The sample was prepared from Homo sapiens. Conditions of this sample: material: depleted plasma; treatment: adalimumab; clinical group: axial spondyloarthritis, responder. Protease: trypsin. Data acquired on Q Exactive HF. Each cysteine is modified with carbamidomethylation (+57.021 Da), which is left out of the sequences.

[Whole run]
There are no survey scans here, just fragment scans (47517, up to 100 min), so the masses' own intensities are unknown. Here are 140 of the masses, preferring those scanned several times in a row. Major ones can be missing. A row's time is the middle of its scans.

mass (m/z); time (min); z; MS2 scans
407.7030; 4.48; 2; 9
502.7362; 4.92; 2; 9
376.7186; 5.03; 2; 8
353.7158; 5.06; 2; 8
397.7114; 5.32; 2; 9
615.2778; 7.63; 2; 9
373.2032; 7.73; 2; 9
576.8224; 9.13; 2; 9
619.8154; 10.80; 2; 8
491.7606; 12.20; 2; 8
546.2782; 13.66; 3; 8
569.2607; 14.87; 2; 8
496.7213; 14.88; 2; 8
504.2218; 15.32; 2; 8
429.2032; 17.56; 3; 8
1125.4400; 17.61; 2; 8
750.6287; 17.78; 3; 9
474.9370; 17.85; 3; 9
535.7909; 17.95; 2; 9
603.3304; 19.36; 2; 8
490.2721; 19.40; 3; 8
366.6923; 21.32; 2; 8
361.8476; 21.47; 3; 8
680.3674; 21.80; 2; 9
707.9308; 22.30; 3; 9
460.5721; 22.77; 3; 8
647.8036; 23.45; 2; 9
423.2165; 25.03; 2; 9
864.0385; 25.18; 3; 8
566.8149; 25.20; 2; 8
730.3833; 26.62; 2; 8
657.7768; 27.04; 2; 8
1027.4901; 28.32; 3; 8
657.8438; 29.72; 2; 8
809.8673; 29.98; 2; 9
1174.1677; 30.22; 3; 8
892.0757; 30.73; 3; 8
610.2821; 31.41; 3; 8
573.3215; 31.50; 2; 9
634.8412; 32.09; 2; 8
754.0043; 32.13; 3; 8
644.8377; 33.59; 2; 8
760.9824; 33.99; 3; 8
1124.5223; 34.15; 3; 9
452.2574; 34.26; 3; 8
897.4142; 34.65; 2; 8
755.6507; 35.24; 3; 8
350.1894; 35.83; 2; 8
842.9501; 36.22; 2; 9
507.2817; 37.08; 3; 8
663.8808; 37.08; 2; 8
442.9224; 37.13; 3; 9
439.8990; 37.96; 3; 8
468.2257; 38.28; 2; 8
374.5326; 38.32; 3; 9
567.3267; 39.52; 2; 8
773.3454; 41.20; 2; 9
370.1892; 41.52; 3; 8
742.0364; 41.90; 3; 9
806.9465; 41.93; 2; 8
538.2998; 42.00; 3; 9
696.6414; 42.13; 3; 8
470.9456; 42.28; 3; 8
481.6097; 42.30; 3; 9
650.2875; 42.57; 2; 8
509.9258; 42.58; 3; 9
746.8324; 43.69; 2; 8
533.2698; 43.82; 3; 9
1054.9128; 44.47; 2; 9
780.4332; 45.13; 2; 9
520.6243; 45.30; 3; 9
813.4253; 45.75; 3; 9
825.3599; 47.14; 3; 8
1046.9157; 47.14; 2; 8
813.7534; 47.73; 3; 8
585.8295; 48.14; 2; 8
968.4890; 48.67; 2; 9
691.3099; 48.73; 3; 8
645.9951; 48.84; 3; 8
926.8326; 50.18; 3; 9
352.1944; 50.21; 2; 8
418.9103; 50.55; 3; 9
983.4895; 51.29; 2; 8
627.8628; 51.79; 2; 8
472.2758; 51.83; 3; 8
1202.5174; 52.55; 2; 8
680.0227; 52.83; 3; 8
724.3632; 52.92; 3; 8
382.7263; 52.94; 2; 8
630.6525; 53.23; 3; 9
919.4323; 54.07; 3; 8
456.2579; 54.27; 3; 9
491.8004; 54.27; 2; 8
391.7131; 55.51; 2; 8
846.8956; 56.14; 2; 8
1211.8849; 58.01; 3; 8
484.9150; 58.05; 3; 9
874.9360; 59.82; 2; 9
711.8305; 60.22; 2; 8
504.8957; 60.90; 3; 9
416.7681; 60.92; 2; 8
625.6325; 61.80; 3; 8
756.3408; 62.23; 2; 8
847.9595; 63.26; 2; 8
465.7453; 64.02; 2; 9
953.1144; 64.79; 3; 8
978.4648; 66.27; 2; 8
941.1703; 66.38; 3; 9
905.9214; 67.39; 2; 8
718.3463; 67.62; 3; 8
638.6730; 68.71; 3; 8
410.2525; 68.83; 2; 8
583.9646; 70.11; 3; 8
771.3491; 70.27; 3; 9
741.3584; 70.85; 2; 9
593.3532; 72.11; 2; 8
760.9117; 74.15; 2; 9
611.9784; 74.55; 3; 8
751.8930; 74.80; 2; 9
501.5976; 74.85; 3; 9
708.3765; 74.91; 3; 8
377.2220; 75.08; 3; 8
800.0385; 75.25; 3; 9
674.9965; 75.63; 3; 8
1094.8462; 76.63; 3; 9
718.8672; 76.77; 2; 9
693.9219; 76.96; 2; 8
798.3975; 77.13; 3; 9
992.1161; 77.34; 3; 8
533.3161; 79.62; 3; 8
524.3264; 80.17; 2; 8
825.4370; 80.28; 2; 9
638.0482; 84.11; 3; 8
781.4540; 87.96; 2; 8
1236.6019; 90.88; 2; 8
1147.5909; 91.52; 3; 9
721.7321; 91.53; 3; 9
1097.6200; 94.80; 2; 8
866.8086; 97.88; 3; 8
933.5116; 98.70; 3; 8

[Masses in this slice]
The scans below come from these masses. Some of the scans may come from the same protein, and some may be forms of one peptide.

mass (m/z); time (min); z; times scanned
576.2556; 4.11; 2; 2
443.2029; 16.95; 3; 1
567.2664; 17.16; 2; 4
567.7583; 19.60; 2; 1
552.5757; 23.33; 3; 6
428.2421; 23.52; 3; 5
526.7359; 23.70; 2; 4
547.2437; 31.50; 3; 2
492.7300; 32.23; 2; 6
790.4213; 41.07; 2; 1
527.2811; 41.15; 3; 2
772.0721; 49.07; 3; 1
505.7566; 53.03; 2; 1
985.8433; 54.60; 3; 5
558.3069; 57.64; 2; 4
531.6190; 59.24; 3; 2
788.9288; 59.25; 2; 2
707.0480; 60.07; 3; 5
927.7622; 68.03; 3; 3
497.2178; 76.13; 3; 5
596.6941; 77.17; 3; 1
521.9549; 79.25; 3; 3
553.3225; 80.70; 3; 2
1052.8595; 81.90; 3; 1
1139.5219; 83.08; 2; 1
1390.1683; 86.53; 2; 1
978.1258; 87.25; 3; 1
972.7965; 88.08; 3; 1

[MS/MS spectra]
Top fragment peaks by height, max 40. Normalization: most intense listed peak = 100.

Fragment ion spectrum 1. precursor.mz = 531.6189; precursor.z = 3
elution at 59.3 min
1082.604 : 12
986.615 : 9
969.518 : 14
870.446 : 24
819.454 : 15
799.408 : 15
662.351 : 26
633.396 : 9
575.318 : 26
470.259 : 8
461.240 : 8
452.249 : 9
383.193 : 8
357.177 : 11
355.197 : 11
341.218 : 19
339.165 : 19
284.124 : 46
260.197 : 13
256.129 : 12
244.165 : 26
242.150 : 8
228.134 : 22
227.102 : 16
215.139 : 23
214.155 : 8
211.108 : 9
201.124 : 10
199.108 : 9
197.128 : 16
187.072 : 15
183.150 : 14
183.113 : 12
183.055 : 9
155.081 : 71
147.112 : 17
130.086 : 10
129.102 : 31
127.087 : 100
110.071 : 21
Assigned peaks: 110.071 [immonium H], 127.087 [a2], 129.102 [y1-H2O], 130.086 [y1-NH3], 147.112 [y1], 155.081 [b2], 199.108 [int(PE-CO)], 214.155 [int(QL-CO)], 227.102 [int(PE)], 228.134 [int(VQ)], 242.150 [int(QL)], 256.129 [a3], 260.197 [y2], 284.124 [b3], 339.165 [int(EVQ-H2O)], 341.218 [int(VQL)], 355.197 [a4], 357.177 [int(EVQ)], 383.193 [b4], 461.240 [y3-NH3], 470.259 [int(EVQL)], 575.318 [y4], 662.351 [y5], 799.408 [y6], 870.446 [y7], 969.518 [y8], 1082.604 [y9]
Call: GPEVQLVAHSPW[Dioxidation]LK
Assignment confidence: 90%

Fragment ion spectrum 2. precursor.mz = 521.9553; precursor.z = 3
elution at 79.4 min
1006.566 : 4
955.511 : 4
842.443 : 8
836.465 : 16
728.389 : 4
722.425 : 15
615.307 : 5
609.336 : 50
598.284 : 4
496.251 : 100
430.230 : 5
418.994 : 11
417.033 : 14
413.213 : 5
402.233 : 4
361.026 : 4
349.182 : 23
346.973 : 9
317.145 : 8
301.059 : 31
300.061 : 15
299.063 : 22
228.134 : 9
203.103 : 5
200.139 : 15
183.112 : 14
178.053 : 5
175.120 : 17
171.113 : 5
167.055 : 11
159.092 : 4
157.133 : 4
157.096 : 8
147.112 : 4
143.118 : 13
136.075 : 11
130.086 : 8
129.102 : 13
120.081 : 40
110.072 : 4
Assigned peaks: 120.081 [immonium F], 143.118 [int(GI-CO)], 171.113 [int(GI)], 175.120 [y1], 200.139 [int(NI-CO)], 203.103 [b2], 228.134 [int(NI)], 317.145 [b3], 349.182 [y3], 402.233 [a4], 413.213 [int(NIQG)], 430.230 [b4], 496.251 [y4], 598.284 [b6-NH3], 609.336 [y5], 615.307 [b6], 722.425 [y6], 728.389 [b7], 836.465 [y7], 842.443 [b8], 955.511 [b9], 1006.566 [y9]
Call: TTNIQGINLLFSSR
Assignment confidence: 99%

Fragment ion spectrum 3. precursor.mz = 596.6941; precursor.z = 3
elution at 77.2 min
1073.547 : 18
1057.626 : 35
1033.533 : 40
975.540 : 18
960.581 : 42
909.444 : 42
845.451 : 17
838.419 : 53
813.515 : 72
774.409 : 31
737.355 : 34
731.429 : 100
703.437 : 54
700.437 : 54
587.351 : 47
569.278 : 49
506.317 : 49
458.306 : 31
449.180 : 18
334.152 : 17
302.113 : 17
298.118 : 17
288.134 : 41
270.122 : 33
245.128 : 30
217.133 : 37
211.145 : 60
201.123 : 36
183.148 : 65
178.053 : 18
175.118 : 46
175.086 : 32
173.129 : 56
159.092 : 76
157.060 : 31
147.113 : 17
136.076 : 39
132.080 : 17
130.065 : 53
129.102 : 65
Assigned peaks: 175.118 [y1], 458.306 [y4], 506.317 [b4], 587.351 [y5], 700.437 [y6], 703.437 [a7], 731.429 [b7], 813.515 [y7], 960.581 [y8], 975.540 [b9], 1057.626 [y9]
Call: RHLVPGAPFLLQ[Deamidated]ALVR
Assignment confidence: 99%

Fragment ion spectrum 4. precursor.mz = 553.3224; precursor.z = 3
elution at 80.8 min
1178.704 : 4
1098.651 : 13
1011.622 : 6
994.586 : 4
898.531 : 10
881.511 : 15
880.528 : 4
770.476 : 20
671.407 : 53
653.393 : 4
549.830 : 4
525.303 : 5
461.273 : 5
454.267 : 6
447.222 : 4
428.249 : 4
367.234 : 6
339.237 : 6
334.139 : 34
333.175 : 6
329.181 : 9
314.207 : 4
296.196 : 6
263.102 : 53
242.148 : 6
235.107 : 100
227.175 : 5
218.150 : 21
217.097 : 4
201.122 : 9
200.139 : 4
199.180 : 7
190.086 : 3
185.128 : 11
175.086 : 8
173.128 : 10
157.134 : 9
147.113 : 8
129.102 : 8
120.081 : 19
Assigned peaks: 120.081 [immonium F], 129.102 [y1-H2O], 147.113 [y1], 157.134 [int(AL-CO)], 185.128 [int(AL)], 199.180 [int(LL-CO)], 200.139 [y2-H2O], 201.122 [y2-NH3], 218.150 [y2], 227.175 [int(LL)], 235.107 [a2], 242.148 [int(LQ)], 263.102 [b2], 296.196 [int(LLS-H2O)], 314.207 [int(LLS)], 329.181 [int(SLQ)], 333.175 [y3], 334.139 [b3], 339.237 [int(PLK)], 428.249 [int(SLQV)], 447.222 [b4], 454.267 [int(PLKD)], 461.273 [y4], 525.303 [int(PLKDA)], 549.830 [y10++], 653.393 [y6-H2O], 671.407 [y6], 770.476 [y7], 880.528 [y8-H2O], 881.511 [y8-NH3], 898.531 [y8], 994.586 [y9-NH3], 1011.622 [y9], 1098.651 [y10]
Call: DFALLSLQVPLKDAK
Assignment confidence: 99%

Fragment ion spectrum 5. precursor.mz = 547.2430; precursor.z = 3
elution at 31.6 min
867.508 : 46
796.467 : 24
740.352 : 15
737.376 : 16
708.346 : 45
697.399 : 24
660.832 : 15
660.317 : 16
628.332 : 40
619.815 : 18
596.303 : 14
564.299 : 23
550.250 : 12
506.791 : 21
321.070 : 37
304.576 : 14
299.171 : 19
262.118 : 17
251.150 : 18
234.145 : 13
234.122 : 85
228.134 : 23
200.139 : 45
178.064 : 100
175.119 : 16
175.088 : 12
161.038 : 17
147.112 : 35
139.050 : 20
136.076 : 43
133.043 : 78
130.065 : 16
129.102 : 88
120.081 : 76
Assigned peaks: 133.043 [a1], 175.119 [y1], 321.070 [b2], 550.250 [y4], 596.303 [y10++], 708.346 [y12-CH4SO++], 740.352 [y12++]
Call: CCQDGVTRLPM[Oxidation]MR
Assignment confidence: 20%
Also possible: CCQDGVTRLPMM[Oxidation]R, probability 20%

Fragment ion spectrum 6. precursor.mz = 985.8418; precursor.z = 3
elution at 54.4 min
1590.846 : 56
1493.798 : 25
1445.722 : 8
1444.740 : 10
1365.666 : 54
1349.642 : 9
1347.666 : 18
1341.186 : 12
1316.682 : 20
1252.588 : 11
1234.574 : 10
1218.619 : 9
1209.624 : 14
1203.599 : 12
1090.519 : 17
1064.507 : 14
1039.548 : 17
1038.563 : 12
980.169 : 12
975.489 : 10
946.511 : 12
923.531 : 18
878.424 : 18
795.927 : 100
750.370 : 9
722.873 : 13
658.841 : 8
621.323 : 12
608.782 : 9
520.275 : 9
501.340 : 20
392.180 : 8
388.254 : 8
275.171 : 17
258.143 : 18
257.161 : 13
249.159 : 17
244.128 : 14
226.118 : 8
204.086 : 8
Assigned peaks: 244.128 [int(DK)], 249.159 [a2], 257.161 [y2-H2O], 258.143 [y2-NH3], 275.171 [y2], 388.254 [y3], 392.180 [b3], 501.340 [y4], 520.275 [b4], 621.323 [b5], 750.370 [b6], 795.927 [y14++], 878.424 [b7], 923.531 [y8], 946.511 [y17++], 980.169 [precursor-NH3+++], 1038.563 [y9], 1039.548 [y18++], 1064.507 [b8], 1209.624 [y21-H2O++], 1218.619 [y21++], 1234.574 [b10-H2O], 1252.588 [b10], 1341.186 [b23++], 1347.666 [b11-H2O], 1365.666 [b11], 1493.798 [y13], 1590.846 [y14]
Call: YLDKTEQWSTLPPETKDHAVDLIQK
Assignment confidence: 99%

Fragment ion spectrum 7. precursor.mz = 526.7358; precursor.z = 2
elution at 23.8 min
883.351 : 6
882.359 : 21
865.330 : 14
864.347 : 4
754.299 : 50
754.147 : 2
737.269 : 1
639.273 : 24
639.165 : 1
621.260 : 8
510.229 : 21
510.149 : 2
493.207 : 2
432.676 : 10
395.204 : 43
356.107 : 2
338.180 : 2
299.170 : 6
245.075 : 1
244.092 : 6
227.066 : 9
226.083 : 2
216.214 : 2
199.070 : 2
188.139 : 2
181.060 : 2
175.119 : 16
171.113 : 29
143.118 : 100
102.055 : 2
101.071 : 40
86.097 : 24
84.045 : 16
Assigned peaks: 84.045 [immonium E-H2O], 86.097 [immonium L/I], 101.071 [immonium Q], 102.055 [immonium E], 143.118 [a2], 171.113 [b2], 175.119 [y1], 227.066 [int(DE-H2O)], 244.092 [int(QD)], 245.075 [int(DE)], 299.170 [b3], 338.180 [y2], 395.204 [y3], 432.676 [y7-H2O++], 493.207 [y4-NH3], 510.229 [y4], 621.260 [y5-H2O], 639.273 [y5], 737.269 [y6-NH3], 754.299 [y6], 864.347 [y7-H2O], 865.330 [y7-NH3], 882.359 [y7]
Call: GLQDEDGYR
Assignment confidence: 99%

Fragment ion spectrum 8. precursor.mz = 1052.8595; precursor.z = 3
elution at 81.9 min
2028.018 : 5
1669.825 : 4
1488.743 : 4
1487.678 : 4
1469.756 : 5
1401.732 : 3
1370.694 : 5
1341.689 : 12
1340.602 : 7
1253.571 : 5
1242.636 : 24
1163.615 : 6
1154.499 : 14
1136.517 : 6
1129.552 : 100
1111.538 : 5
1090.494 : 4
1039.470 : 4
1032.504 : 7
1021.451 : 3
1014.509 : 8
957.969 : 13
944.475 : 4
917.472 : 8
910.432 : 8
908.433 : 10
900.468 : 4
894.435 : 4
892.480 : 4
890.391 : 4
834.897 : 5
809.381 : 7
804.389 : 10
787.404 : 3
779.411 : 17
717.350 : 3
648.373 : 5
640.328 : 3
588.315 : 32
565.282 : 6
Assigned peaks: 565.282 [y10++], 588.315 [y5], 648.373 [b5], 717.350 [y6], 779.411 [b6], 804.389 [y7], 834.897 [b14++], 908.433 [b15++], 917.472 [y8], 957.969 [b16++], 1014.509 [b17++], 1032.504 [y9], 1111.538 [y10-H2O], 1129.552 [y10], 1163.615 [b10], 1242.636 [y11], 1341.689 [y12], 2028.018 [b17]
Call: KKEVYMPSSIFQDDFVIPDISEPGTWK
Assignment confidence: 90%

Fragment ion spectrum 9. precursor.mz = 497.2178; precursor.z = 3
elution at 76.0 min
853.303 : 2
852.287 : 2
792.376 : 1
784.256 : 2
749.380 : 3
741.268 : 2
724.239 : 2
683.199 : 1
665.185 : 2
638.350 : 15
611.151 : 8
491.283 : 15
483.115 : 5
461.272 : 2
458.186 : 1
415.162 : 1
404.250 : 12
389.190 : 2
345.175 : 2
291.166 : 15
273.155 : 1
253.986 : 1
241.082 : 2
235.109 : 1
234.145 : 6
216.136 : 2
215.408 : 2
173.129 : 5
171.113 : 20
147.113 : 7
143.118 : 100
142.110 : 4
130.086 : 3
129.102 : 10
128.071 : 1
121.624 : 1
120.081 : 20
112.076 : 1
Assigned peaks: 120.081 [immonium F], 129.102 [y1-H2O], 130.086 [y1-NH3], 143.118 [a2], 147.113 [y1], 171.113 [b2], 216.136 [y2-H2O], 234.145 [y2], 235.109 [int(FS)], 273.155 [y3-H2O], 291.166 [y3], 345.175 [int(SLGS)], 404.250 [y4], 491.283 [y5], 611.151 [b5], 638.350 [y6], 724.239 [b6], 749.380 [y7-NH3], 852.287 [b7]
Call: GLEEELQFSLGSK + an iron(III) ion in place of three protons (+52.911 Da) (site open)
Assignment confidence: 90%

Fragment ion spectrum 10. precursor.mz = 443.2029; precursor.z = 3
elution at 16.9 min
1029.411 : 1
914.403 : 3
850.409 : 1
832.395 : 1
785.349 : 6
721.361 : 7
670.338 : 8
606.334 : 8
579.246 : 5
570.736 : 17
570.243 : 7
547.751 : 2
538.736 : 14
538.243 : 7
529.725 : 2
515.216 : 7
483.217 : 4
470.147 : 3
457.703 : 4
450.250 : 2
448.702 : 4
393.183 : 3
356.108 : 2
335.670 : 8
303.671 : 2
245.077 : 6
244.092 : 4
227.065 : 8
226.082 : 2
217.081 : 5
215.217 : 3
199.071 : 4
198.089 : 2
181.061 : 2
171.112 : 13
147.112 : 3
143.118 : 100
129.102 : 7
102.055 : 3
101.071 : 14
Compared with scan 7, the neutral mass is about 275.13 Da heavier. Shared peaks include that scan's b2. Shifted by that mass: that scan's y1 to 450.250 (y3 here), y3 to 670.338 (y5 here), y4 to 785.349 (y6 here), y5 to 914.403 (y7 here).
Assigned peaks: 101.071 [immonium Q], 102.055 [immonium E], 129.102 [y1-H2O], 143.118 [a2], 147.112 [y1], 171.112 [b2], 217.081 [int(DE-CO)], 227.065 [int(DE-H2O)], 244.092 [int(QD)], 245.077 [int(DE)], 303.671 [y5-CH4SO++], 335.670 [y5++], 393.183 [y6++], 448.702 [y7-H2O++], 450.250 [y3], 457.703 [y7++], 483.217 [y8-CH4SO++], 515.216 [y8++], 570.243 [y9-H2O++], 570.736 [y9-NH3++], 579.246 [y9++], 606.334 [y5-CH4SO], 670.338 [y5], 721.361 [y6-CH4SO], 785.349 [y6], 850.409 [y7-CH4SO], 914.403 [y7]
Call: GLQDEDGYRM[Oxidation]K
Assignment confidence: 99%

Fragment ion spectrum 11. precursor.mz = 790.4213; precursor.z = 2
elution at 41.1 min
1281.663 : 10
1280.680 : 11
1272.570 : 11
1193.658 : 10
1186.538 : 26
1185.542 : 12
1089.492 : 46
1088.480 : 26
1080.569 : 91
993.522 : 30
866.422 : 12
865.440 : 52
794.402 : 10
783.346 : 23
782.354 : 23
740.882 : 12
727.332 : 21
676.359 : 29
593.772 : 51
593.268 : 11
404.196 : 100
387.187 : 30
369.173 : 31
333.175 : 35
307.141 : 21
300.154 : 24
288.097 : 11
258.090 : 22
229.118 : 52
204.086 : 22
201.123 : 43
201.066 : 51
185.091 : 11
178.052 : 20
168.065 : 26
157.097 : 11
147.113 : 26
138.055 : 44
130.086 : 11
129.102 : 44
Assigned peaks: 129.102 [y1-H2O], 130.086 [y1-NH3], 147.113 [y1], 201.123 [a2], 229.118 [b2], 300.154 [b3], 333.175 [y3], 369.173 [b4-H2O], 387.187 [b4], 676.359 [y13++], 740.882 [y14++], 794.402 [y7], 865.440 [y8], 993.522 [y9], 1080.569 [y10], 1193.658 [y11], 1280.680 [y12]
Call: VEASISKANSFLGEK
Assignment confidence: 99%

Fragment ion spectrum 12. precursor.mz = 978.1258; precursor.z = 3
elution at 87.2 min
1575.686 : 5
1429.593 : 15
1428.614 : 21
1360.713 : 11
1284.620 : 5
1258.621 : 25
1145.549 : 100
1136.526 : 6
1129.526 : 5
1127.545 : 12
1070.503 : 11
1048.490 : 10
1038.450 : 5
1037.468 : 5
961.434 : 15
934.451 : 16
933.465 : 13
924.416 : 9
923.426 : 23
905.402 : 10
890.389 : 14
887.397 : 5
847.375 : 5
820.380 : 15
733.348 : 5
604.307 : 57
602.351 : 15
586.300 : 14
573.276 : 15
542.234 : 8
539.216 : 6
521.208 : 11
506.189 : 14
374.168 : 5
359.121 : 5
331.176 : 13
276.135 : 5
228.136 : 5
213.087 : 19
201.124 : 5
Assigned peaks: 201.124 [a2], 213.087 [int(PD)], 276.135 [int(FQ)], 331.176 [y2-H2O], 359.121 [int(QDD)], 374.168 [b3-H2O], 506.189 [int(FQDD)], 521.208 [b4-H2O], 539.216 [b4], 573.276 [y10++], 586.300 [y5-H2O], 604.307 [y5], 733.348 [y6], 820.380 [y7], 905.402 [b8-H2O], 923.426 [b8], 933.465 [y8], 1048.490 [y9], 1070.503 [b9], 1127.545 [y10-H2O], 1145.549 [y10], 1258.621 [y11], 1428.614 [b12], 1575.686 [b13]
Call: EVYM[Oxidation]PSSIFQDDFVIPDISEPGTW[Oxidation]K
Assignment confidence: 50%
Also possible: EVYM[Oxidation]PSSIFQDDFVIPDISEP[Oxidation]GTWK, probability 25%

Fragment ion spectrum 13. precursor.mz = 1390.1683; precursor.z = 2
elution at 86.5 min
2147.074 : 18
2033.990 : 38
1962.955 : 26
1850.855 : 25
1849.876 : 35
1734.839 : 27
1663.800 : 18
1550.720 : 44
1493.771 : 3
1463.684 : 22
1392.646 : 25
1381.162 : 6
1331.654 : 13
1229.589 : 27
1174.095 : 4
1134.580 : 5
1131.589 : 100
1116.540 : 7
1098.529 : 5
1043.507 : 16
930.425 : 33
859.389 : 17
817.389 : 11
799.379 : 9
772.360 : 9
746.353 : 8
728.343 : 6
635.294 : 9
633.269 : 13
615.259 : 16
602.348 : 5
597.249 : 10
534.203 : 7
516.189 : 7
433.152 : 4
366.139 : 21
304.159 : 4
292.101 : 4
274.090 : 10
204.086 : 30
Assigned peaks: 304.159 [y2], 433.152 [b4], 516.189 [b5-H2O], 534.203 [b5], 615.259 [b6-H2O], 633.269 [b6], 635.294 [y5], 728.343 [b7-H2O], 746.353 [b7], 772.360 [y6], 799.379 [b8-H2O], 817.389 [b8], 859.389 [y7], 930.425 [y8], 1043.507 [y9], 1098.529 [b11-H2O], 1116.540 [b11], 1229.589 [y10], 1381.162 [precursor-H2O++], 1392.646 [y11], 1463.684 [y12], 1550.720 [y13], 1663.800 [y14], 1734.839 [y15], 1849.876 [y16], 1962.955 [y17], 2033.990 [y18], 2147.074 [y19]
Call: STQ[Deamidated]DTVIALDALSAYWIASHTTEER
Assignment confidence: 95%

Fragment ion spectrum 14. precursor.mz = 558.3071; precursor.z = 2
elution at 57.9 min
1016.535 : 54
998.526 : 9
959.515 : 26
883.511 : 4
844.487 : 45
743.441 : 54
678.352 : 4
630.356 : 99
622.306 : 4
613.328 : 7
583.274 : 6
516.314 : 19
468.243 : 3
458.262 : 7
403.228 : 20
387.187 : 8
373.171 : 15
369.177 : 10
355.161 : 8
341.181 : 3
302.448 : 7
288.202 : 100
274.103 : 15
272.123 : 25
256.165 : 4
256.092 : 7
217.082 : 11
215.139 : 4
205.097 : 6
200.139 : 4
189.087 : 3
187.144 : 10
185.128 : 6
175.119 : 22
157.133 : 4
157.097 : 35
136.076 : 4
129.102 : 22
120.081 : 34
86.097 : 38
Assigned peaks: 86.097 [immonium L/I], 129.102 [a2], 157.097 [b2], 175.119 [y1], 187.144 [int(TL-CO)], 189.087 [int(DT-CO)], 215.139 [int(TL)], 217.082 [int(DT)], 256.092 [int(GDT-H2O)], 272.123 [b3], 274.103 [int(GDT)], 288.202 [y2], 355.161 [b4-H2O], 373.171 [b4], 387.187 [int(GDTL)], 403.228 [y3], 468.243 [b5-H2O], 516.314 [y4], 583.274 [b6-NH3], 613.328 [y5-NH3], 630.356 [y5], 743.441 [y6], 844.487 [y7], 959.515 [y8], 998.526 [y9-H2O], 1016.535 [y9]
Call: VGDTLNLN[Deamidated]LR
Assignment confidence: 99%

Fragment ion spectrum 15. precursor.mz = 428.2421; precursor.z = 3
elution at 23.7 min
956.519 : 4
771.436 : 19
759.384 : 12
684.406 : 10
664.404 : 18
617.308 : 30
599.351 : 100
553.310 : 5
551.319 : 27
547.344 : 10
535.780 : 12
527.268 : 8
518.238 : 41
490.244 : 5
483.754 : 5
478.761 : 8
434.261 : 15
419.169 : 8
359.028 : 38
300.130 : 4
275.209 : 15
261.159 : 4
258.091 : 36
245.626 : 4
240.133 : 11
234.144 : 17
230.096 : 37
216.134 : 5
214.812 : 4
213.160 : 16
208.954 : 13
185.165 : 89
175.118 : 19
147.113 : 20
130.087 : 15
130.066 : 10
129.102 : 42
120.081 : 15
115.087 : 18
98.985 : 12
Assigned peaks: 129.102 [y1-H2O], 130.087 [y1-NH3], 147.113 [y1], 185.165 [a2], 213.160 [b2], 216.134 [y2-H2O], 234.144 [y2], 300.130 [int(NGQ)], 434.261 [y4], 478.761 [y9++], 527.268 [y10-NH3++], 535.780 [y10++], 547.344 [y5], 684.406 [y6], 771.436 [y7], 956.519 [y9]
Call: LVNGQSHISLSK
Assignment confidence: 99%
Probable second peptide in the scan: M[Oxidation]RDVVLFEKK, charge 3, m/z 427.57; its peaks: 275.209 [y2], 419.169 [b3], 518.238 [b4], 551.319 [y4], 617.308 [b5], 664.404 [y5]

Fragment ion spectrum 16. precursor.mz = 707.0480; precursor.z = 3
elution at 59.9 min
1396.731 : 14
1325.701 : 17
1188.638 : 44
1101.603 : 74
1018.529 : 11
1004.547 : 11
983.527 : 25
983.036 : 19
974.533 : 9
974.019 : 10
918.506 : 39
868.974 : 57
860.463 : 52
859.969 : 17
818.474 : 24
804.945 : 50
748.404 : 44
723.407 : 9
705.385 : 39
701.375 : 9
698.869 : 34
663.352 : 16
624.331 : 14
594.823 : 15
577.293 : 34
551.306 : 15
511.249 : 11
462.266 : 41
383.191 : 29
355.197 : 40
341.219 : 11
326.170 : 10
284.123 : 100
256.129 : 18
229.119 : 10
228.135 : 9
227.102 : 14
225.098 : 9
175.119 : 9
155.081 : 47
Against scan 1, the neutral mass is about 526.29 Da heavier. Shared peaks include scan 1's b2, b3 and b4. Moved by the same mass: scan 1's y4 to 1101.603 (y9 here), y5 to 1188.638 (y10 here), y6 to 1325.701 (y11 here), y7 to 1396.731 (y12 here).
Assigned peaks: 155.081 [b2], 175.119 [y1], 225.098 [int(HS)], 227.102 [int(PE)], 228.135 [int(VQ)], 229.119 [int(EV)], 256.129 [a3], 284.123 [b3], 326.170 [int(PEV)], 341.219 [int(VQL)], 355.197 [a4], 383.191 [b4], 462.266 [y4], 511.249 [b5], 551.306 [y9++], 577.293 [y5], 594.823 [y10++], 624.331 [b6], 663.352 [y11++], 698.869 [y12++], 701.375 [precursor-NH3+++], 705.385 [y6], 723.407 [b7], 748.404 [y13++], 804.945 [y14++], 818.474 [y7], 859.969 [y15-H2O++], 860.463 [y15-NH3++], 868.974 [y15++], 918.506 [y16++], 974.019 [y17-H2O++], 983.036 [y17++], 1004.547 [y8], 1018.529 [b10], 1101.603 [y9], 1188.638 [y10], 1325.701 [y11], 1396.731 [y12]
Call: GPEVQLVAHSPWLKDSLSR
Assignment confidence: 99%

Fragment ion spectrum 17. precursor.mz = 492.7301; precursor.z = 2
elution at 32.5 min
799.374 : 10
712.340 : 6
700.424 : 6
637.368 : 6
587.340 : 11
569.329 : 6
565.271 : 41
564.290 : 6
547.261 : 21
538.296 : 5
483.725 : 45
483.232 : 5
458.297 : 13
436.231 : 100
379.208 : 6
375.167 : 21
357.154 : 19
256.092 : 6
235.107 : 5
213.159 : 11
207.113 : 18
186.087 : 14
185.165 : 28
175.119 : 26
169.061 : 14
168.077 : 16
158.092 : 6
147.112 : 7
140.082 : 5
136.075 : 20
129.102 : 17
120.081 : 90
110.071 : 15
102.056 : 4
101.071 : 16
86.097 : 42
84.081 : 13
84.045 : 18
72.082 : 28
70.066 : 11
Assigned peaks: 84.045 [immonium Q-NH3], 101.071 [a1], 120.081 [immonium F], 158.092 [a2], 168.077 [b2-H2O], 169.061 [b2-NH3], 175.119 [y1], 186.087 [b2], 207.113 [int(SF-CO)], 235.107 [int(SF)], 256.092 [b3-NH3], 379.208 [y3], 436.231 [y4], 483.725 [precursor-H2O++], 565.271 [y5], 712.340 [y6], 799.374 [y7]
Call: QGSFQ[Deamidated]GGFR
Assignment confidence: 98%

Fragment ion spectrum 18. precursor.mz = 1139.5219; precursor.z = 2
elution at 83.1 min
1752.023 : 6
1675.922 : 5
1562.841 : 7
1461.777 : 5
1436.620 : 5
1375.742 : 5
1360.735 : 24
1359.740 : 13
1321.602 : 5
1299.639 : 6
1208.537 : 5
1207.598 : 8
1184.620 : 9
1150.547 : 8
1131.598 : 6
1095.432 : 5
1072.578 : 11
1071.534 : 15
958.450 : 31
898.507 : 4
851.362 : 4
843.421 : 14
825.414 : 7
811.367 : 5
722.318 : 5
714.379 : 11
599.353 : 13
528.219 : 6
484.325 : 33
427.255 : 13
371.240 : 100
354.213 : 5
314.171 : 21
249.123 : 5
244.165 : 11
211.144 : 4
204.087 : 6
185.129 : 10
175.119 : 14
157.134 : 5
Assigned peaks: 157.134 [a2], 175.119 [y1], 185.129 [b2], 211.144 [int(IP)], 314.171 [b3], 354.213 [y3-NH3], 371.240 [y3], 427.255 [b4], 484.325 [y4], 599.353 [y5], 714.379 [y6], 825.414 [y7-H2O], 843.421 [y7], 958.450 [y8], 1071.534 [y9], 1184.620 [y10], 1299.639 [y11]
Call: ALEILQEEDLIDEDDIPVR + an iron(III) ion in place of three protons (+52.911 Da) (site open)
Assignment confidence: 90%

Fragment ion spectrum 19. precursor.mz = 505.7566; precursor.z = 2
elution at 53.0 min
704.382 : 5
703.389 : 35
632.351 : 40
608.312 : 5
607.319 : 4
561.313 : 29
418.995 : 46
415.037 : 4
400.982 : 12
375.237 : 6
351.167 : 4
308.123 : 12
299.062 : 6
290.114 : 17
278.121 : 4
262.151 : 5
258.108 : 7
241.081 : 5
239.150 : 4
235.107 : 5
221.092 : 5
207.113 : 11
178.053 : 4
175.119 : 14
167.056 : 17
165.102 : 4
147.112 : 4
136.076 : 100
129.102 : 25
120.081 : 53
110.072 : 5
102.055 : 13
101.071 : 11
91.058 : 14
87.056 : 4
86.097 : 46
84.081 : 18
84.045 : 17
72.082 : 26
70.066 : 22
Assigned peaks: 86.097 [immonium L/I], 136.076 [immonium Y], 175.119 [y1], 207.113 [int(YA-CO)], 235.107 [int(YA)], 262.151 [y2], 290.114 [b3-H2O], 308.123 [b3], 375.237 [y3], 561.313 [y4], 632.351 [y5], 703.389 [y6]
Call: GSYAAWLSR
Assignment confidence: 99%

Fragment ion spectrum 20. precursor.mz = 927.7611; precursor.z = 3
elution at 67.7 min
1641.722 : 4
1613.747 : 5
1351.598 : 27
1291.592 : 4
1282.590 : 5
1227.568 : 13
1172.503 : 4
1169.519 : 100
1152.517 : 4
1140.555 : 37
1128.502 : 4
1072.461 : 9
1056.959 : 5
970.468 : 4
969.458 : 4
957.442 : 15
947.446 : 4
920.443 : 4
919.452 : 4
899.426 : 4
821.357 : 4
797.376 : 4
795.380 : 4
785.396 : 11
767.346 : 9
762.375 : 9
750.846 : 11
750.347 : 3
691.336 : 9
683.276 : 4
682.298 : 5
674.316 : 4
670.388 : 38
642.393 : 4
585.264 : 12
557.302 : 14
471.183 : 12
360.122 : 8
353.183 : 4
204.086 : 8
Assigned peaks: 360.122 [int(PN[Deamidated]M[Oxidation])], 471.183 [int(PGNSD)], 557.302 [b5], 585.264 [y10++], 642.393 [a6], 670.388 [b6], 750.347 [b14++], 785.396 [y6], 821.357 [y14++], 957.442 [y8], 1072.461 [y9], 1140.555 [b11], 1152.517 [y10-NH3], 1169.519 [y10], 1282.590 [y11], 1641.722 [y14]
Call: GRTLEIPGNSDPN[Deamidated]M[Oxidation]IPDGDFNSYVR
Assignment confidence: 85%

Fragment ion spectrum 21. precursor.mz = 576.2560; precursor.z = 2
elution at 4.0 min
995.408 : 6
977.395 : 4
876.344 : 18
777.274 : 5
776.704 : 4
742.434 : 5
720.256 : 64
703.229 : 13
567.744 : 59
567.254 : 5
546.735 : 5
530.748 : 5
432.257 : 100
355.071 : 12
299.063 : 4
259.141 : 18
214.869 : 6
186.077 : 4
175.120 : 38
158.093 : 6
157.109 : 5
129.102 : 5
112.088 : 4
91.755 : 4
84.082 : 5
Assigned peaks: 112.088 [immonium R-NH3], 157.109 [y1-H2O], 158.093 [y1-NH3], 175.120 [y1], 259.141 [y2-NH3], 432.257 [y4], 567.254 [precursor-H2O++], 567.744 [precursor-NH3++], 703.229 [b5-NH3], 720.256 [b5], 777.274 [b6], 876.344 [b7], 977.395 [b8], 995.408 [y8]
Call: RCCQDGVTR
Assignment confidence: 99%

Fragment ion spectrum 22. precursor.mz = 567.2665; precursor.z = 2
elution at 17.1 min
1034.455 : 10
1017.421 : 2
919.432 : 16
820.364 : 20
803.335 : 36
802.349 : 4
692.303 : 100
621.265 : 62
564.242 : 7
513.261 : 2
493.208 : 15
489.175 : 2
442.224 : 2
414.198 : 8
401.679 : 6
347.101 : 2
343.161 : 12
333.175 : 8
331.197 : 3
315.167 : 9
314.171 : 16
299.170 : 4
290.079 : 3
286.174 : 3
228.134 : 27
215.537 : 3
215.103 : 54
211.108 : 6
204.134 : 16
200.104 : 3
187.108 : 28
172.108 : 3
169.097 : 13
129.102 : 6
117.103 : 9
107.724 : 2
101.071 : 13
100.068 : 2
Assigned peaks: 101.071 [immonium Q], 129.102 [y1-H2O], 172.108 [int(QA-CO)], 187.108 [a2], 200.104 [int(QA)], 204.134 [y2], 215.103 [b2], 228.134 [int(VQ)], 286.174 [a3], 290.079 [int(CE)], 299.170 [int(VQA)], 314.171 [b3], 315.167 [y3-H2O], 333.175 [y3], 343.161 [int(DVQ)], 347.101 [int(CEG)], 401.679 [y8-H2O++], 414.198 [int(DVQA)], 442.224 [b4], 493.208 [y4], 513.261 [b5], 564.242 [y5], 621.265 [y6], 692.303 [y7], 802.349 [y8-H2O], 803.335 [y8-NH3], 820.364 [y8], 919.432 [y9], 1017.421 [y10-NH3], 1034.455 [y10]
Call: VDVQAGACEGK
Assignment confidence: 99%

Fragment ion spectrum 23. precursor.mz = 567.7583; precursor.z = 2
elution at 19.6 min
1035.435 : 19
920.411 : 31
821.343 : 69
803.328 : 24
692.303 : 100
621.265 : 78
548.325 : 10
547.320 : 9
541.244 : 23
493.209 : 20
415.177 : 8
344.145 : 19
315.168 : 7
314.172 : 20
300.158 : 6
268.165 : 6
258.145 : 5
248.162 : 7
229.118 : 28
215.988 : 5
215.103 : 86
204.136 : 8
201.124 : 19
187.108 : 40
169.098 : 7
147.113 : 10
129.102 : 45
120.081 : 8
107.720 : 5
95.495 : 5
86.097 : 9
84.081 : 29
Compared with scan 22, the neutral mass is about 0.98 Da heavier. Shared peaks include scan 22's b2, b3, y2, y4, y6 and y7. Shifted by that mass: scan 22's y8 to 821.343, y9 to 920.411, y10 to 1035.435.
Assigned peaks: 84.081 [immonium K-NH3], 129.102 [y1-H2O], 147.113 [y1], 187.108 [a2], 201.124 [int(VQ[Deamidated]-CO)], 204.136 [y2], 215.103 [b2], 229.118 [int(VQ[Deamidated])], 300.158 [int(VQ[Deamidated]A)], 314.172 [b3], 315.168 [y3-H2O], 344.145 [int(DVQ[Deamidated])], 493.209 [y4], 621.265 [y6], 692.303 [y7], 803.328 [y8-H2O], 821.343 [y8], 920.411 [y9], 1035.435 [y10]
Call: VDVQ[Deamidated]AGACEGK
Assignment confidence: 99%

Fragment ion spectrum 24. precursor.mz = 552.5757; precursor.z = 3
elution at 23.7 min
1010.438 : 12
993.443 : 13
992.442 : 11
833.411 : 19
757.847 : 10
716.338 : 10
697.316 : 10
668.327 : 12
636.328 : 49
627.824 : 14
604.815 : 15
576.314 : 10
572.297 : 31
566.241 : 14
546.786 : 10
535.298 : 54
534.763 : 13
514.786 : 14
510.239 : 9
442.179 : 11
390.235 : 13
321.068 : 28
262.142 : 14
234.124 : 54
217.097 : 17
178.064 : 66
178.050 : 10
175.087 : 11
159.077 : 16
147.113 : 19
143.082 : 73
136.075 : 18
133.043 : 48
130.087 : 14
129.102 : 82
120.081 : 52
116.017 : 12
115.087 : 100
Assigned peaks: 133.043 [a1], 321.068 [b2], 514.786 [y9-CH4SO++], 546.786 [y9++], 566.241 [y4], 636.328 [y11-CH4SO++], 668.327 [y11++]
Call: CCQDGVTRLPM[Oxidation]M[Oxidation]R
Assignment confidence: 40%

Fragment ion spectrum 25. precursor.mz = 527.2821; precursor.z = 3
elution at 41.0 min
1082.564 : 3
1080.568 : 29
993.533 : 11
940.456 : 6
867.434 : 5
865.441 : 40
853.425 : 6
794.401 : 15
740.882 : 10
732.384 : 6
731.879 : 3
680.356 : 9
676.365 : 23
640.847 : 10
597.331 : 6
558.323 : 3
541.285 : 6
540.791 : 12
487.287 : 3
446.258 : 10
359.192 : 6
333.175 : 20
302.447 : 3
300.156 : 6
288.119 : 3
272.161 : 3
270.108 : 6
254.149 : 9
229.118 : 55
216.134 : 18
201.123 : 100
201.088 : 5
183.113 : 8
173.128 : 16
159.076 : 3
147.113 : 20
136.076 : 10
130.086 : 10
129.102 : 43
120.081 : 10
Same neutral mass as scan 11, at another charge and at about the same time. Recurring here: scan 11's y1, y3, y7, y8, y9, y10, y13++ and y14++.
Assigned peaks: 120.081 [immonium F], 129.102 [y1-H2O], 130.086 [y1-NH3], 147.113 [y1], 159.076 [int(AS)], 201.088 [int(EA)], 201.123 [a2], 216.134 [int(SK)], 229.118 [b2], 270.108 [int(EAS-H2O)], 272.161 [a3], 288.119 [int(EAS)], 300.156 [b3], 333.175 [y3], 359.192 [int(ASIS)], 446.258 [y4], 540.791 [y10++], 597.331 [y11++], 640.847 [y12++], 676.365 [y13++], 680.356 [y6], 731.879 [y14-H2O++], 732.384 [y14-NH3++], 740.882 [y14++], 794.401 [y7], 865.441 [y8], 993.533 [y9], 1080.568 [y10]
Call: VEASISKANSFLGEK
Assignment confidence: 99%

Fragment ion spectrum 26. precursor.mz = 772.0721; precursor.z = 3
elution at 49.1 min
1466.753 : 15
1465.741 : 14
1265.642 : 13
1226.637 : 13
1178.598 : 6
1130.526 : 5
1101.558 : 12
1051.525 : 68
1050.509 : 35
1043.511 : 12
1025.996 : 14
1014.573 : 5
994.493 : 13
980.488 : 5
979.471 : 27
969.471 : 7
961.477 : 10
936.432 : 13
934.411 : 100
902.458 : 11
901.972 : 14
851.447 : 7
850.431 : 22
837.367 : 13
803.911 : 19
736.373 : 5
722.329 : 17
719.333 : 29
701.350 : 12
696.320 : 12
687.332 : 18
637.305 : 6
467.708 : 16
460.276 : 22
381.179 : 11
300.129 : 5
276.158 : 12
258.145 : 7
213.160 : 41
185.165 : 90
Relative to scan 15, the neutral mass is about 1031.49 Da heavier. Shared peaks include scan 15's b2. Shifted by that mass, divided by the ion's charge: that scan's y1 to 1178.598 (y10 here), y2 to 1265.642 (y11 here), y4 to 1465.741 (y13 here), y9++ to 994.493 (y18++ here), y10++ to 1051.525 (y19++ here).
Assigned peaks: 185.165 [a2], 213.160 [b2], 258.145 [y2-H2O], 276.158 [y2], 300.129 [int(NGQ)], 460.276 [y4], 701.350 [y19+++], 719.333 [b7-NH3], 736.373 [b7], 850.431 [y7], 901.972 [y16++], 961.477 [y8-H2O], 979.471 [y8], 994.493 [y18++], 1050.509 [y9], 1051.525 [y19++], 1178.598 [y10], 1265.642 [y11], 1465.741 [y13], 1466.753 [y13 M+1]
Call: LVNGQSHISLSKAEFQDALEK
Assignment confidence: 99%

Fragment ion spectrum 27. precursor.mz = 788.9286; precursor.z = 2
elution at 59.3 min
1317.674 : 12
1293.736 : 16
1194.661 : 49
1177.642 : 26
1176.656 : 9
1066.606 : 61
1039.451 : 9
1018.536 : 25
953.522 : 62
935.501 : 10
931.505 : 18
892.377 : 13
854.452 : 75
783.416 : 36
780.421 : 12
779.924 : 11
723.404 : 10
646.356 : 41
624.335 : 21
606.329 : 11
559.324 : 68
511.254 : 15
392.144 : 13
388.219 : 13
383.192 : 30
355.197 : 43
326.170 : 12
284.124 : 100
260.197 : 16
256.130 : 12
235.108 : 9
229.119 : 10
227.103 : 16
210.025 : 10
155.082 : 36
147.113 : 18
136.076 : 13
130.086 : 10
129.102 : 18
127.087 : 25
Against scan 1, the neutral mass is about 15.99 Da lighter. Recurring here: that scan's b2, b3, b4, y1 and y2. Moved by the same mass: that scan's y4 to 559.324, y5 to 646.356, y6 to 783.416, y7 to 854.452, y8 to 953.522.
Assigned peaks: 127.087 [a2], 129.102 [y1-H2O], 130.086 [y1-NH3], 147.113 [y1], 155.082 [b2], 227.103 [int(PE)], 229.119 [int(EV)], 256.130 [a3], 260.197 [y2], 284.124 [b3], 326.170 [int(PEV)], 355.197 [a4], 383.192 [b4], 511.254 [b5], 559.324 [y4], 606.329 [b6-H2O], 624.335 [b6], 646.356 [y5], 723.404 [b7], 779.924 [precursor-H2O++], 780.421 [precursor-NH3++], 783.416 [y6], 854.452 [y7], 931.505 [b9], 953.522 [y8], 1018.536 [b10], 1066.606 [y9], 1176.656 [y10-H2O], 1177.642 [y10-NH3], 1194.661 [y10], 1293.736 [y11]
Call: GPEVQLVAHSPW[Oxidation]LK
Assignment confidence: 70%
Also possible: GPEVQLVAHSP[Oxidation]WLK, probability 5%

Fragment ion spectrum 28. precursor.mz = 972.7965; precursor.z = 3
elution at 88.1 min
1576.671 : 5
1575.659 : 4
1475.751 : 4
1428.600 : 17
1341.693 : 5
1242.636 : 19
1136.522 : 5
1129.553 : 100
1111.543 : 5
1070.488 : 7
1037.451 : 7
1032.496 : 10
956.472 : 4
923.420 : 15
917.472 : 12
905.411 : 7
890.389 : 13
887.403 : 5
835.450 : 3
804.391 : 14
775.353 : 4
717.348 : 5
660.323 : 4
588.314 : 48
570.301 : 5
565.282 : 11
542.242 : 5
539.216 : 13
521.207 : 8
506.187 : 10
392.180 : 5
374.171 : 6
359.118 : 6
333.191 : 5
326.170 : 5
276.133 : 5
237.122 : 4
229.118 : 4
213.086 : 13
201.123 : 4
Relative to scan 8, this peptide measures about 240.19 Da lighter. Shared peaks include scan 8's y6, y7, y8, y9, y10, y10++, y11 and y12. Shifted by that mass: that scan's b6 to 539.216 (b4 here), b10 to 923.420 (b8 here).
Assigned peaks: 201.123 [a2], 213.086 [int(PD)], 229.118 [b2], 276.133 [int(FQ)], 326.170 [int(IPD)], 333.191 [y2], 359.118 [int(QDD)], 374.171 [b3-H2O], 392.180 [b3], 506.187 [int(FQDD)], 521.207 [b4-H2O], 539.216 [b4], 542.242 [int(PDISE)], 565.282 [y10++], 570.301 [y5-H2O], 588.314 [y5], 717.348 [y6], 804.391 [y7], 905.411 [b8-H2O], 917.472 [y8], 923.420 [b8], 1032.496 [y9], 1070.488 [b9], 1111.543 [y10-H2O], 1129.553 [y10], 1242.636 [y11], 1341.693 [y12], 1428.600 [b12], 1575.659 [b13], 1576.671 [b13 M+1]
Call: EVYM[Oxidation]PSSIFQDDFVIPDISEPGTWK
Assignment confidence: 99%

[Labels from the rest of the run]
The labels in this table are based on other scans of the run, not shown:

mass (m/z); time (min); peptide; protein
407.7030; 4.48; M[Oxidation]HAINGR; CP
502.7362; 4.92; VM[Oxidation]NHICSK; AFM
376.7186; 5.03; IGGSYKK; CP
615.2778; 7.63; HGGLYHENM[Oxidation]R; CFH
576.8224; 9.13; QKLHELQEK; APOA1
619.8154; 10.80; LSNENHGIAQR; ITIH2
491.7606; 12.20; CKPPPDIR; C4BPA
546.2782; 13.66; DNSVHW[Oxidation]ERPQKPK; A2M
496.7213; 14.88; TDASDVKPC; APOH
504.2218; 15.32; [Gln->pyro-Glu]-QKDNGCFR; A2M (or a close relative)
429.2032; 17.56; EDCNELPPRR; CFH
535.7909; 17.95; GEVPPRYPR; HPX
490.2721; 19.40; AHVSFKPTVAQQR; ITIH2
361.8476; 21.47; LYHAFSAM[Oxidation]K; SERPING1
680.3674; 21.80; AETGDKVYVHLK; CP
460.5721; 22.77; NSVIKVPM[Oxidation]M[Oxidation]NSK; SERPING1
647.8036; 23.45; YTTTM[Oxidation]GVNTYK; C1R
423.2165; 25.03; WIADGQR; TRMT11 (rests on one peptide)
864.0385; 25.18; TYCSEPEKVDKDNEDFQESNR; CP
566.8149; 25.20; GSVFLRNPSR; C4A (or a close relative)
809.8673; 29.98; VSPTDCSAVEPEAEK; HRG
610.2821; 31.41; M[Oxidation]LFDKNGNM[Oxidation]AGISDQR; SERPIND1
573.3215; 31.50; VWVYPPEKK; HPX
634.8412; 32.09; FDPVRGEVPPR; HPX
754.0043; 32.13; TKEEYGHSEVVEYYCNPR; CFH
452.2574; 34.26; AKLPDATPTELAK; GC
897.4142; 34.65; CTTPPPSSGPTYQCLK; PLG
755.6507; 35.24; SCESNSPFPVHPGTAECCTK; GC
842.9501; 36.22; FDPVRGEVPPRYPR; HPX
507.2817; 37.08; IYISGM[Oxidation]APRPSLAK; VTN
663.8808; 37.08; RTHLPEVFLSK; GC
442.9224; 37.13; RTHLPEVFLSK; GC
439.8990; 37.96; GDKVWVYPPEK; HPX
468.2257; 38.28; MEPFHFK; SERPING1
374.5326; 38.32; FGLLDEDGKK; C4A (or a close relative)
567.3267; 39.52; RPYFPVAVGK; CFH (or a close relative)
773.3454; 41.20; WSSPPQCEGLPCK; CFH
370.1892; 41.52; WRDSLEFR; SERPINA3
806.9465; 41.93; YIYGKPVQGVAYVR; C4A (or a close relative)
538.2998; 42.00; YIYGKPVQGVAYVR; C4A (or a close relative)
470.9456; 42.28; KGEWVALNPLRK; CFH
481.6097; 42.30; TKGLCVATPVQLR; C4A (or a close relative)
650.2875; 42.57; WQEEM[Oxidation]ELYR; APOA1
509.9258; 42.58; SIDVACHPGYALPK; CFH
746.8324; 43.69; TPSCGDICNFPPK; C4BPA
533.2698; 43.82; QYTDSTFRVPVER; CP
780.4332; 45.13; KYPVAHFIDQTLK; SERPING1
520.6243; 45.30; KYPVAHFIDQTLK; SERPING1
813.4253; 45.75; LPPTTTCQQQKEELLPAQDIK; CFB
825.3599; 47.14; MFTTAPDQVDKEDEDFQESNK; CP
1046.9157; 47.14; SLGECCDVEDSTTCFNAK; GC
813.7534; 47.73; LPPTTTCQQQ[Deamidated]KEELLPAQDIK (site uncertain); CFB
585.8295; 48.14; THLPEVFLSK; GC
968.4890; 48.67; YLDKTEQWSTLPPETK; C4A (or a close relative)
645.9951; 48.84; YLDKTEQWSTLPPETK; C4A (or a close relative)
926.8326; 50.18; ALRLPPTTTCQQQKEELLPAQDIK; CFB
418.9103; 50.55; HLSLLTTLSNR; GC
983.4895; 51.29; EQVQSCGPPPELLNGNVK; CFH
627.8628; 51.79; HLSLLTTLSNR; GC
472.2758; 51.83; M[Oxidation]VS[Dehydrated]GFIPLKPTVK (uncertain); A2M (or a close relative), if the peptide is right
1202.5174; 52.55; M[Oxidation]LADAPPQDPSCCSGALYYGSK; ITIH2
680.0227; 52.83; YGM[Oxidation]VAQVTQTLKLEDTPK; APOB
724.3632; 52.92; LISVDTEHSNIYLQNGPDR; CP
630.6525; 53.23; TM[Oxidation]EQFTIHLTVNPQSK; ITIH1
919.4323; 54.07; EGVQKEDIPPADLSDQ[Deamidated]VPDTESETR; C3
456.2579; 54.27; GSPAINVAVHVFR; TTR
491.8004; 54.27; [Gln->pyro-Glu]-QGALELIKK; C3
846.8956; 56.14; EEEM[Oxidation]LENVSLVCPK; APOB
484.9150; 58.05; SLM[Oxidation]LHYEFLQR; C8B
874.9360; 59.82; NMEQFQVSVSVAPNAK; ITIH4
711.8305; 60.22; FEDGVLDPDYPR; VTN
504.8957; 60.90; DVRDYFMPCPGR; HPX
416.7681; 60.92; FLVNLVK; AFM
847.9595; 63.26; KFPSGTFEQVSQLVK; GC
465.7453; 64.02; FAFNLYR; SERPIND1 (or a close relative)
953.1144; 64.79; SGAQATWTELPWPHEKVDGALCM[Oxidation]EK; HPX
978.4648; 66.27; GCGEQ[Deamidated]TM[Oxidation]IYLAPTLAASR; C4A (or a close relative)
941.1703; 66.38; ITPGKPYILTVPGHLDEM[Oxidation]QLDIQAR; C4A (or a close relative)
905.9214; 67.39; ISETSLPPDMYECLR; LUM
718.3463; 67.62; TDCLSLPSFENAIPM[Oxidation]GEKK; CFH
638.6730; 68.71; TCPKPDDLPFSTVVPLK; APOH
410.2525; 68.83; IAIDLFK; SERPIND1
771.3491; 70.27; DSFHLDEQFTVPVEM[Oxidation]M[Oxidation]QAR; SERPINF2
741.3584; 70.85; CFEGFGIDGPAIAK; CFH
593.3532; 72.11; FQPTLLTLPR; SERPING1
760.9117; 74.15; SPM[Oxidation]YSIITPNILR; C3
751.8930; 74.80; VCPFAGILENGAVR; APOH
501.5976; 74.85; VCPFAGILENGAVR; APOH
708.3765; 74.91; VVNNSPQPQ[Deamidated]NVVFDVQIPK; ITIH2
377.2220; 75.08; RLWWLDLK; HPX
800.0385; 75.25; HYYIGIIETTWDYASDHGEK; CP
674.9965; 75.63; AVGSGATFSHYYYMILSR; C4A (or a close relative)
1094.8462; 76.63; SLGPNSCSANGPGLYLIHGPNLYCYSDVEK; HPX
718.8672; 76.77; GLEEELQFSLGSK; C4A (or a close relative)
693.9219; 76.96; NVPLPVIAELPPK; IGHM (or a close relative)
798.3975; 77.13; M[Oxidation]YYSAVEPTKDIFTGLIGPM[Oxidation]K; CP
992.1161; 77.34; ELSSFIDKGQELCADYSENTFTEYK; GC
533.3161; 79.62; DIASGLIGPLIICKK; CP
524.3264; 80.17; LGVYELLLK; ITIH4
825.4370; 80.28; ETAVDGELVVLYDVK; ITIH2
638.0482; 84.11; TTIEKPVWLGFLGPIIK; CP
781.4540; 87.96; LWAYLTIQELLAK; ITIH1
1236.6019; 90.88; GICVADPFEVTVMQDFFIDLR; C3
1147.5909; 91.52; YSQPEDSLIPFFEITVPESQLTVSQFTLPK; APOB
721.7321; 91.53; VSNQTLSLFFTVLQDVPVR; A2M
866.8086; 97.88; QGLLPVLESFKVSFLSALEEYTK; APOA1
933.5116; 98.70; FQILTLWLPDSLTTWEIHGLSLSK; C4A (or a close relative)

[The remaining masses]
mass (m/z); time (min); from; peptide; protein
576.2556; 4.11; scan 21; RCCQDGVTR; C4A (or a close relative)
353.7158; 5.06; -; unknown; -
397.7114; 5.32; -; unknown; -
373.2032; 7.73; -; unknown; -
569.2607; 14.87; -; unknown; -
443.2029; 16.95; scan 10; GLQDEDGYRM[Oxidation]K; C4A (or a close relative)
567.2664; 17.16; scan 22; VDVQAGACEGK; C4A (or a close relative)
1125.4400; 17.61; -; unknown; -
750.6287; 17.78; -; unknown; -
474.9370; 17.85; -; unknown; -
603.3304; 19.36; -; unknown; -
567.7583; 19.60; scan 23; VDVQ[Deamidated]AGACEGK; C4A (or a close relative)
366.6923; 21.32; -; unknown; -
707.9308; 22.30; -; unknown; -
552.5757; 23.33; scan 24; CCQDGVTRLPM[Oxidation]M[Oxidation]R (only a guess); C4A (or a close relative), if the peptide is right
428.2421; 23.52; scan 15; LVNGQSHISLSK; C4A (or a close relative)
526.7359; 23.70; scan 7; GLQDEDGYR; C4A (or a close relative)
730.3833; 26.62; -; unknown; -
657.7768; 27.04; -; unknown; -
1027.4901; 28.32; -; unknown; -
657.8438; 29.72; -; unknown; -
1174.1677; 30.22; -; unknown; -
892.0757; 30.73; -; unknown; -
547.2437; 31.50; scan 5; CCQDGVTRLPM[Oxidation]MR (only a guess); C4A (or a close relative), if the peptide is right
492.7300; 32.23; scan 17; QGSFQ[Deamidated]GGFR; C4A (or a close relative)
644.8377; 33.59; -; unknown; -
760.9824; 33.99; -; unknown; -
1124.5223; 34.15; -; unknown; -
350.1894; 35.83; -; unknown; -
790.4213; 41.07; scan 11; VEASISKANSFLGEK; C4A
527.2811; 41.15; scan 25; VEASISKANSFLGEK; C4A
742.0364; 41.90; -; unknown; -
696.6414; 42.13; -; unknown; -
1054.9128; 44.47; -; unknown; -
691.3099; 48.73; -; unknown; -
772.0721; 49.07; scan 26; LVNGQSHISLSKAEFQDALEK; C4A (or a close relative)
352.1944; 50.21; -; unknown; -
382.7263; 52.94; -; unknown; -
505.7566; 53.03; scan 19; GSYAAWLSR; C4A (or a close relative)
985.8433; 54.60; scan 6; YLDKTEQWSTLPPETKDHAVDLIQK; C4A (or a close relative)
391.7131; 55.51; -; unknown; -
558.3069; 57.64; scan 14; VGDTLNLN[Deamidated]LR; C4A (or a close relative)
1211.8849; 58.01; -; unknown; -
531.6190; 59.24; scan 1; GPEVQLVAHSPW[Dioxidation]LK; C4A (or a close relative)
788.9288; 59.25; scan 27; GPEVQLVAHSPW[Oxidation]LK (uncertain); C4A (or a close relative), if the peptide is right
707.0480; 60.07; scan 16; GPEVQLVAHSPWLKDSLSR; C4A (or a close relative)
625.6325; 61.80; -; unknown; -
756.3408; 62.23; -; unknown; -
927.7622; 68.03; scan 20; GRTLEIPGNSDPN[Deamidated]M[Oxidation]IPDGDFNSYVR; C4A (or a close relative)
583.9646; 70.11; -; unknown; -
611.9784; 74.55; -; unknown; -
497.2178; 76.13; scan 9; GLEEELQFSLGSK with an iron(III) ion in place of three protons (+52.911 Da) (unlocalised); C4A (or a close relative)
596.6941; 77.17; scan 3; RHLVPGAPFLLQ[Deamidated]ALVR; C4A (or a close relative)
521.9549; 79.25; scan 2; TTNIQGINLLFSSR; C4A (or a close relative)
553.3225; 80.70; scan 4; DFALLSLQVPLKDAK; C4A (or a close relative)
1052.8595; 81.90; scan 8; KKEVYMPSSIFQDDFVIPDISEPGTWK; C4A (or a close relative)
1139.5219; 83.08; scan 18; ALEILQEEDLIDEDDIPVR, carrying an iron(III) ion in place of three protons (+52.911 Da) at an undetermined site; C4A (or a close relative)
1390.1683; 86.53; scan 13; STQ[Deamidated]DTVIALDALSAYWIASHTTEER; C4A (or a close relative)
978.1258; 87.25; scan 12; EVYM[Oxidation]PSSIFQDDFVIPDISEPGTW[Oxidation]K (uncertain); C4A (or a close relative), if the peptide is right
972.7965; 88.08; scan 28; EVYM[Oxidation]PSSIFQDDFVIPDISEPGTWK; C4A (or a close relative)
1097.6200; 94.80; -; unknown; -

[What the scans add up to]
- Scans 1, 2, 3, 4, 6, 7, 8, 9, 10, 11, 13, 14, 15, 16, 17, 18, 19, 20, 21, 22, 23, 25, 26 and 28: 22 peptides of Complement C4-A (C4A, P0C0L4). These scans cover residues 81-95, 105-137, 188-214, 305-325, 376-391, 485-494, 560-570, 701-709, 757-775, 955-979, 1027-1051, 1064-1072, 1168-1182, 1292-1325, 1353-1365 and 1605-1615 of its 1744 residues. 21 of the peptides could also come from a close relative. Scans 5, 12, 24 and 27 may belong here too.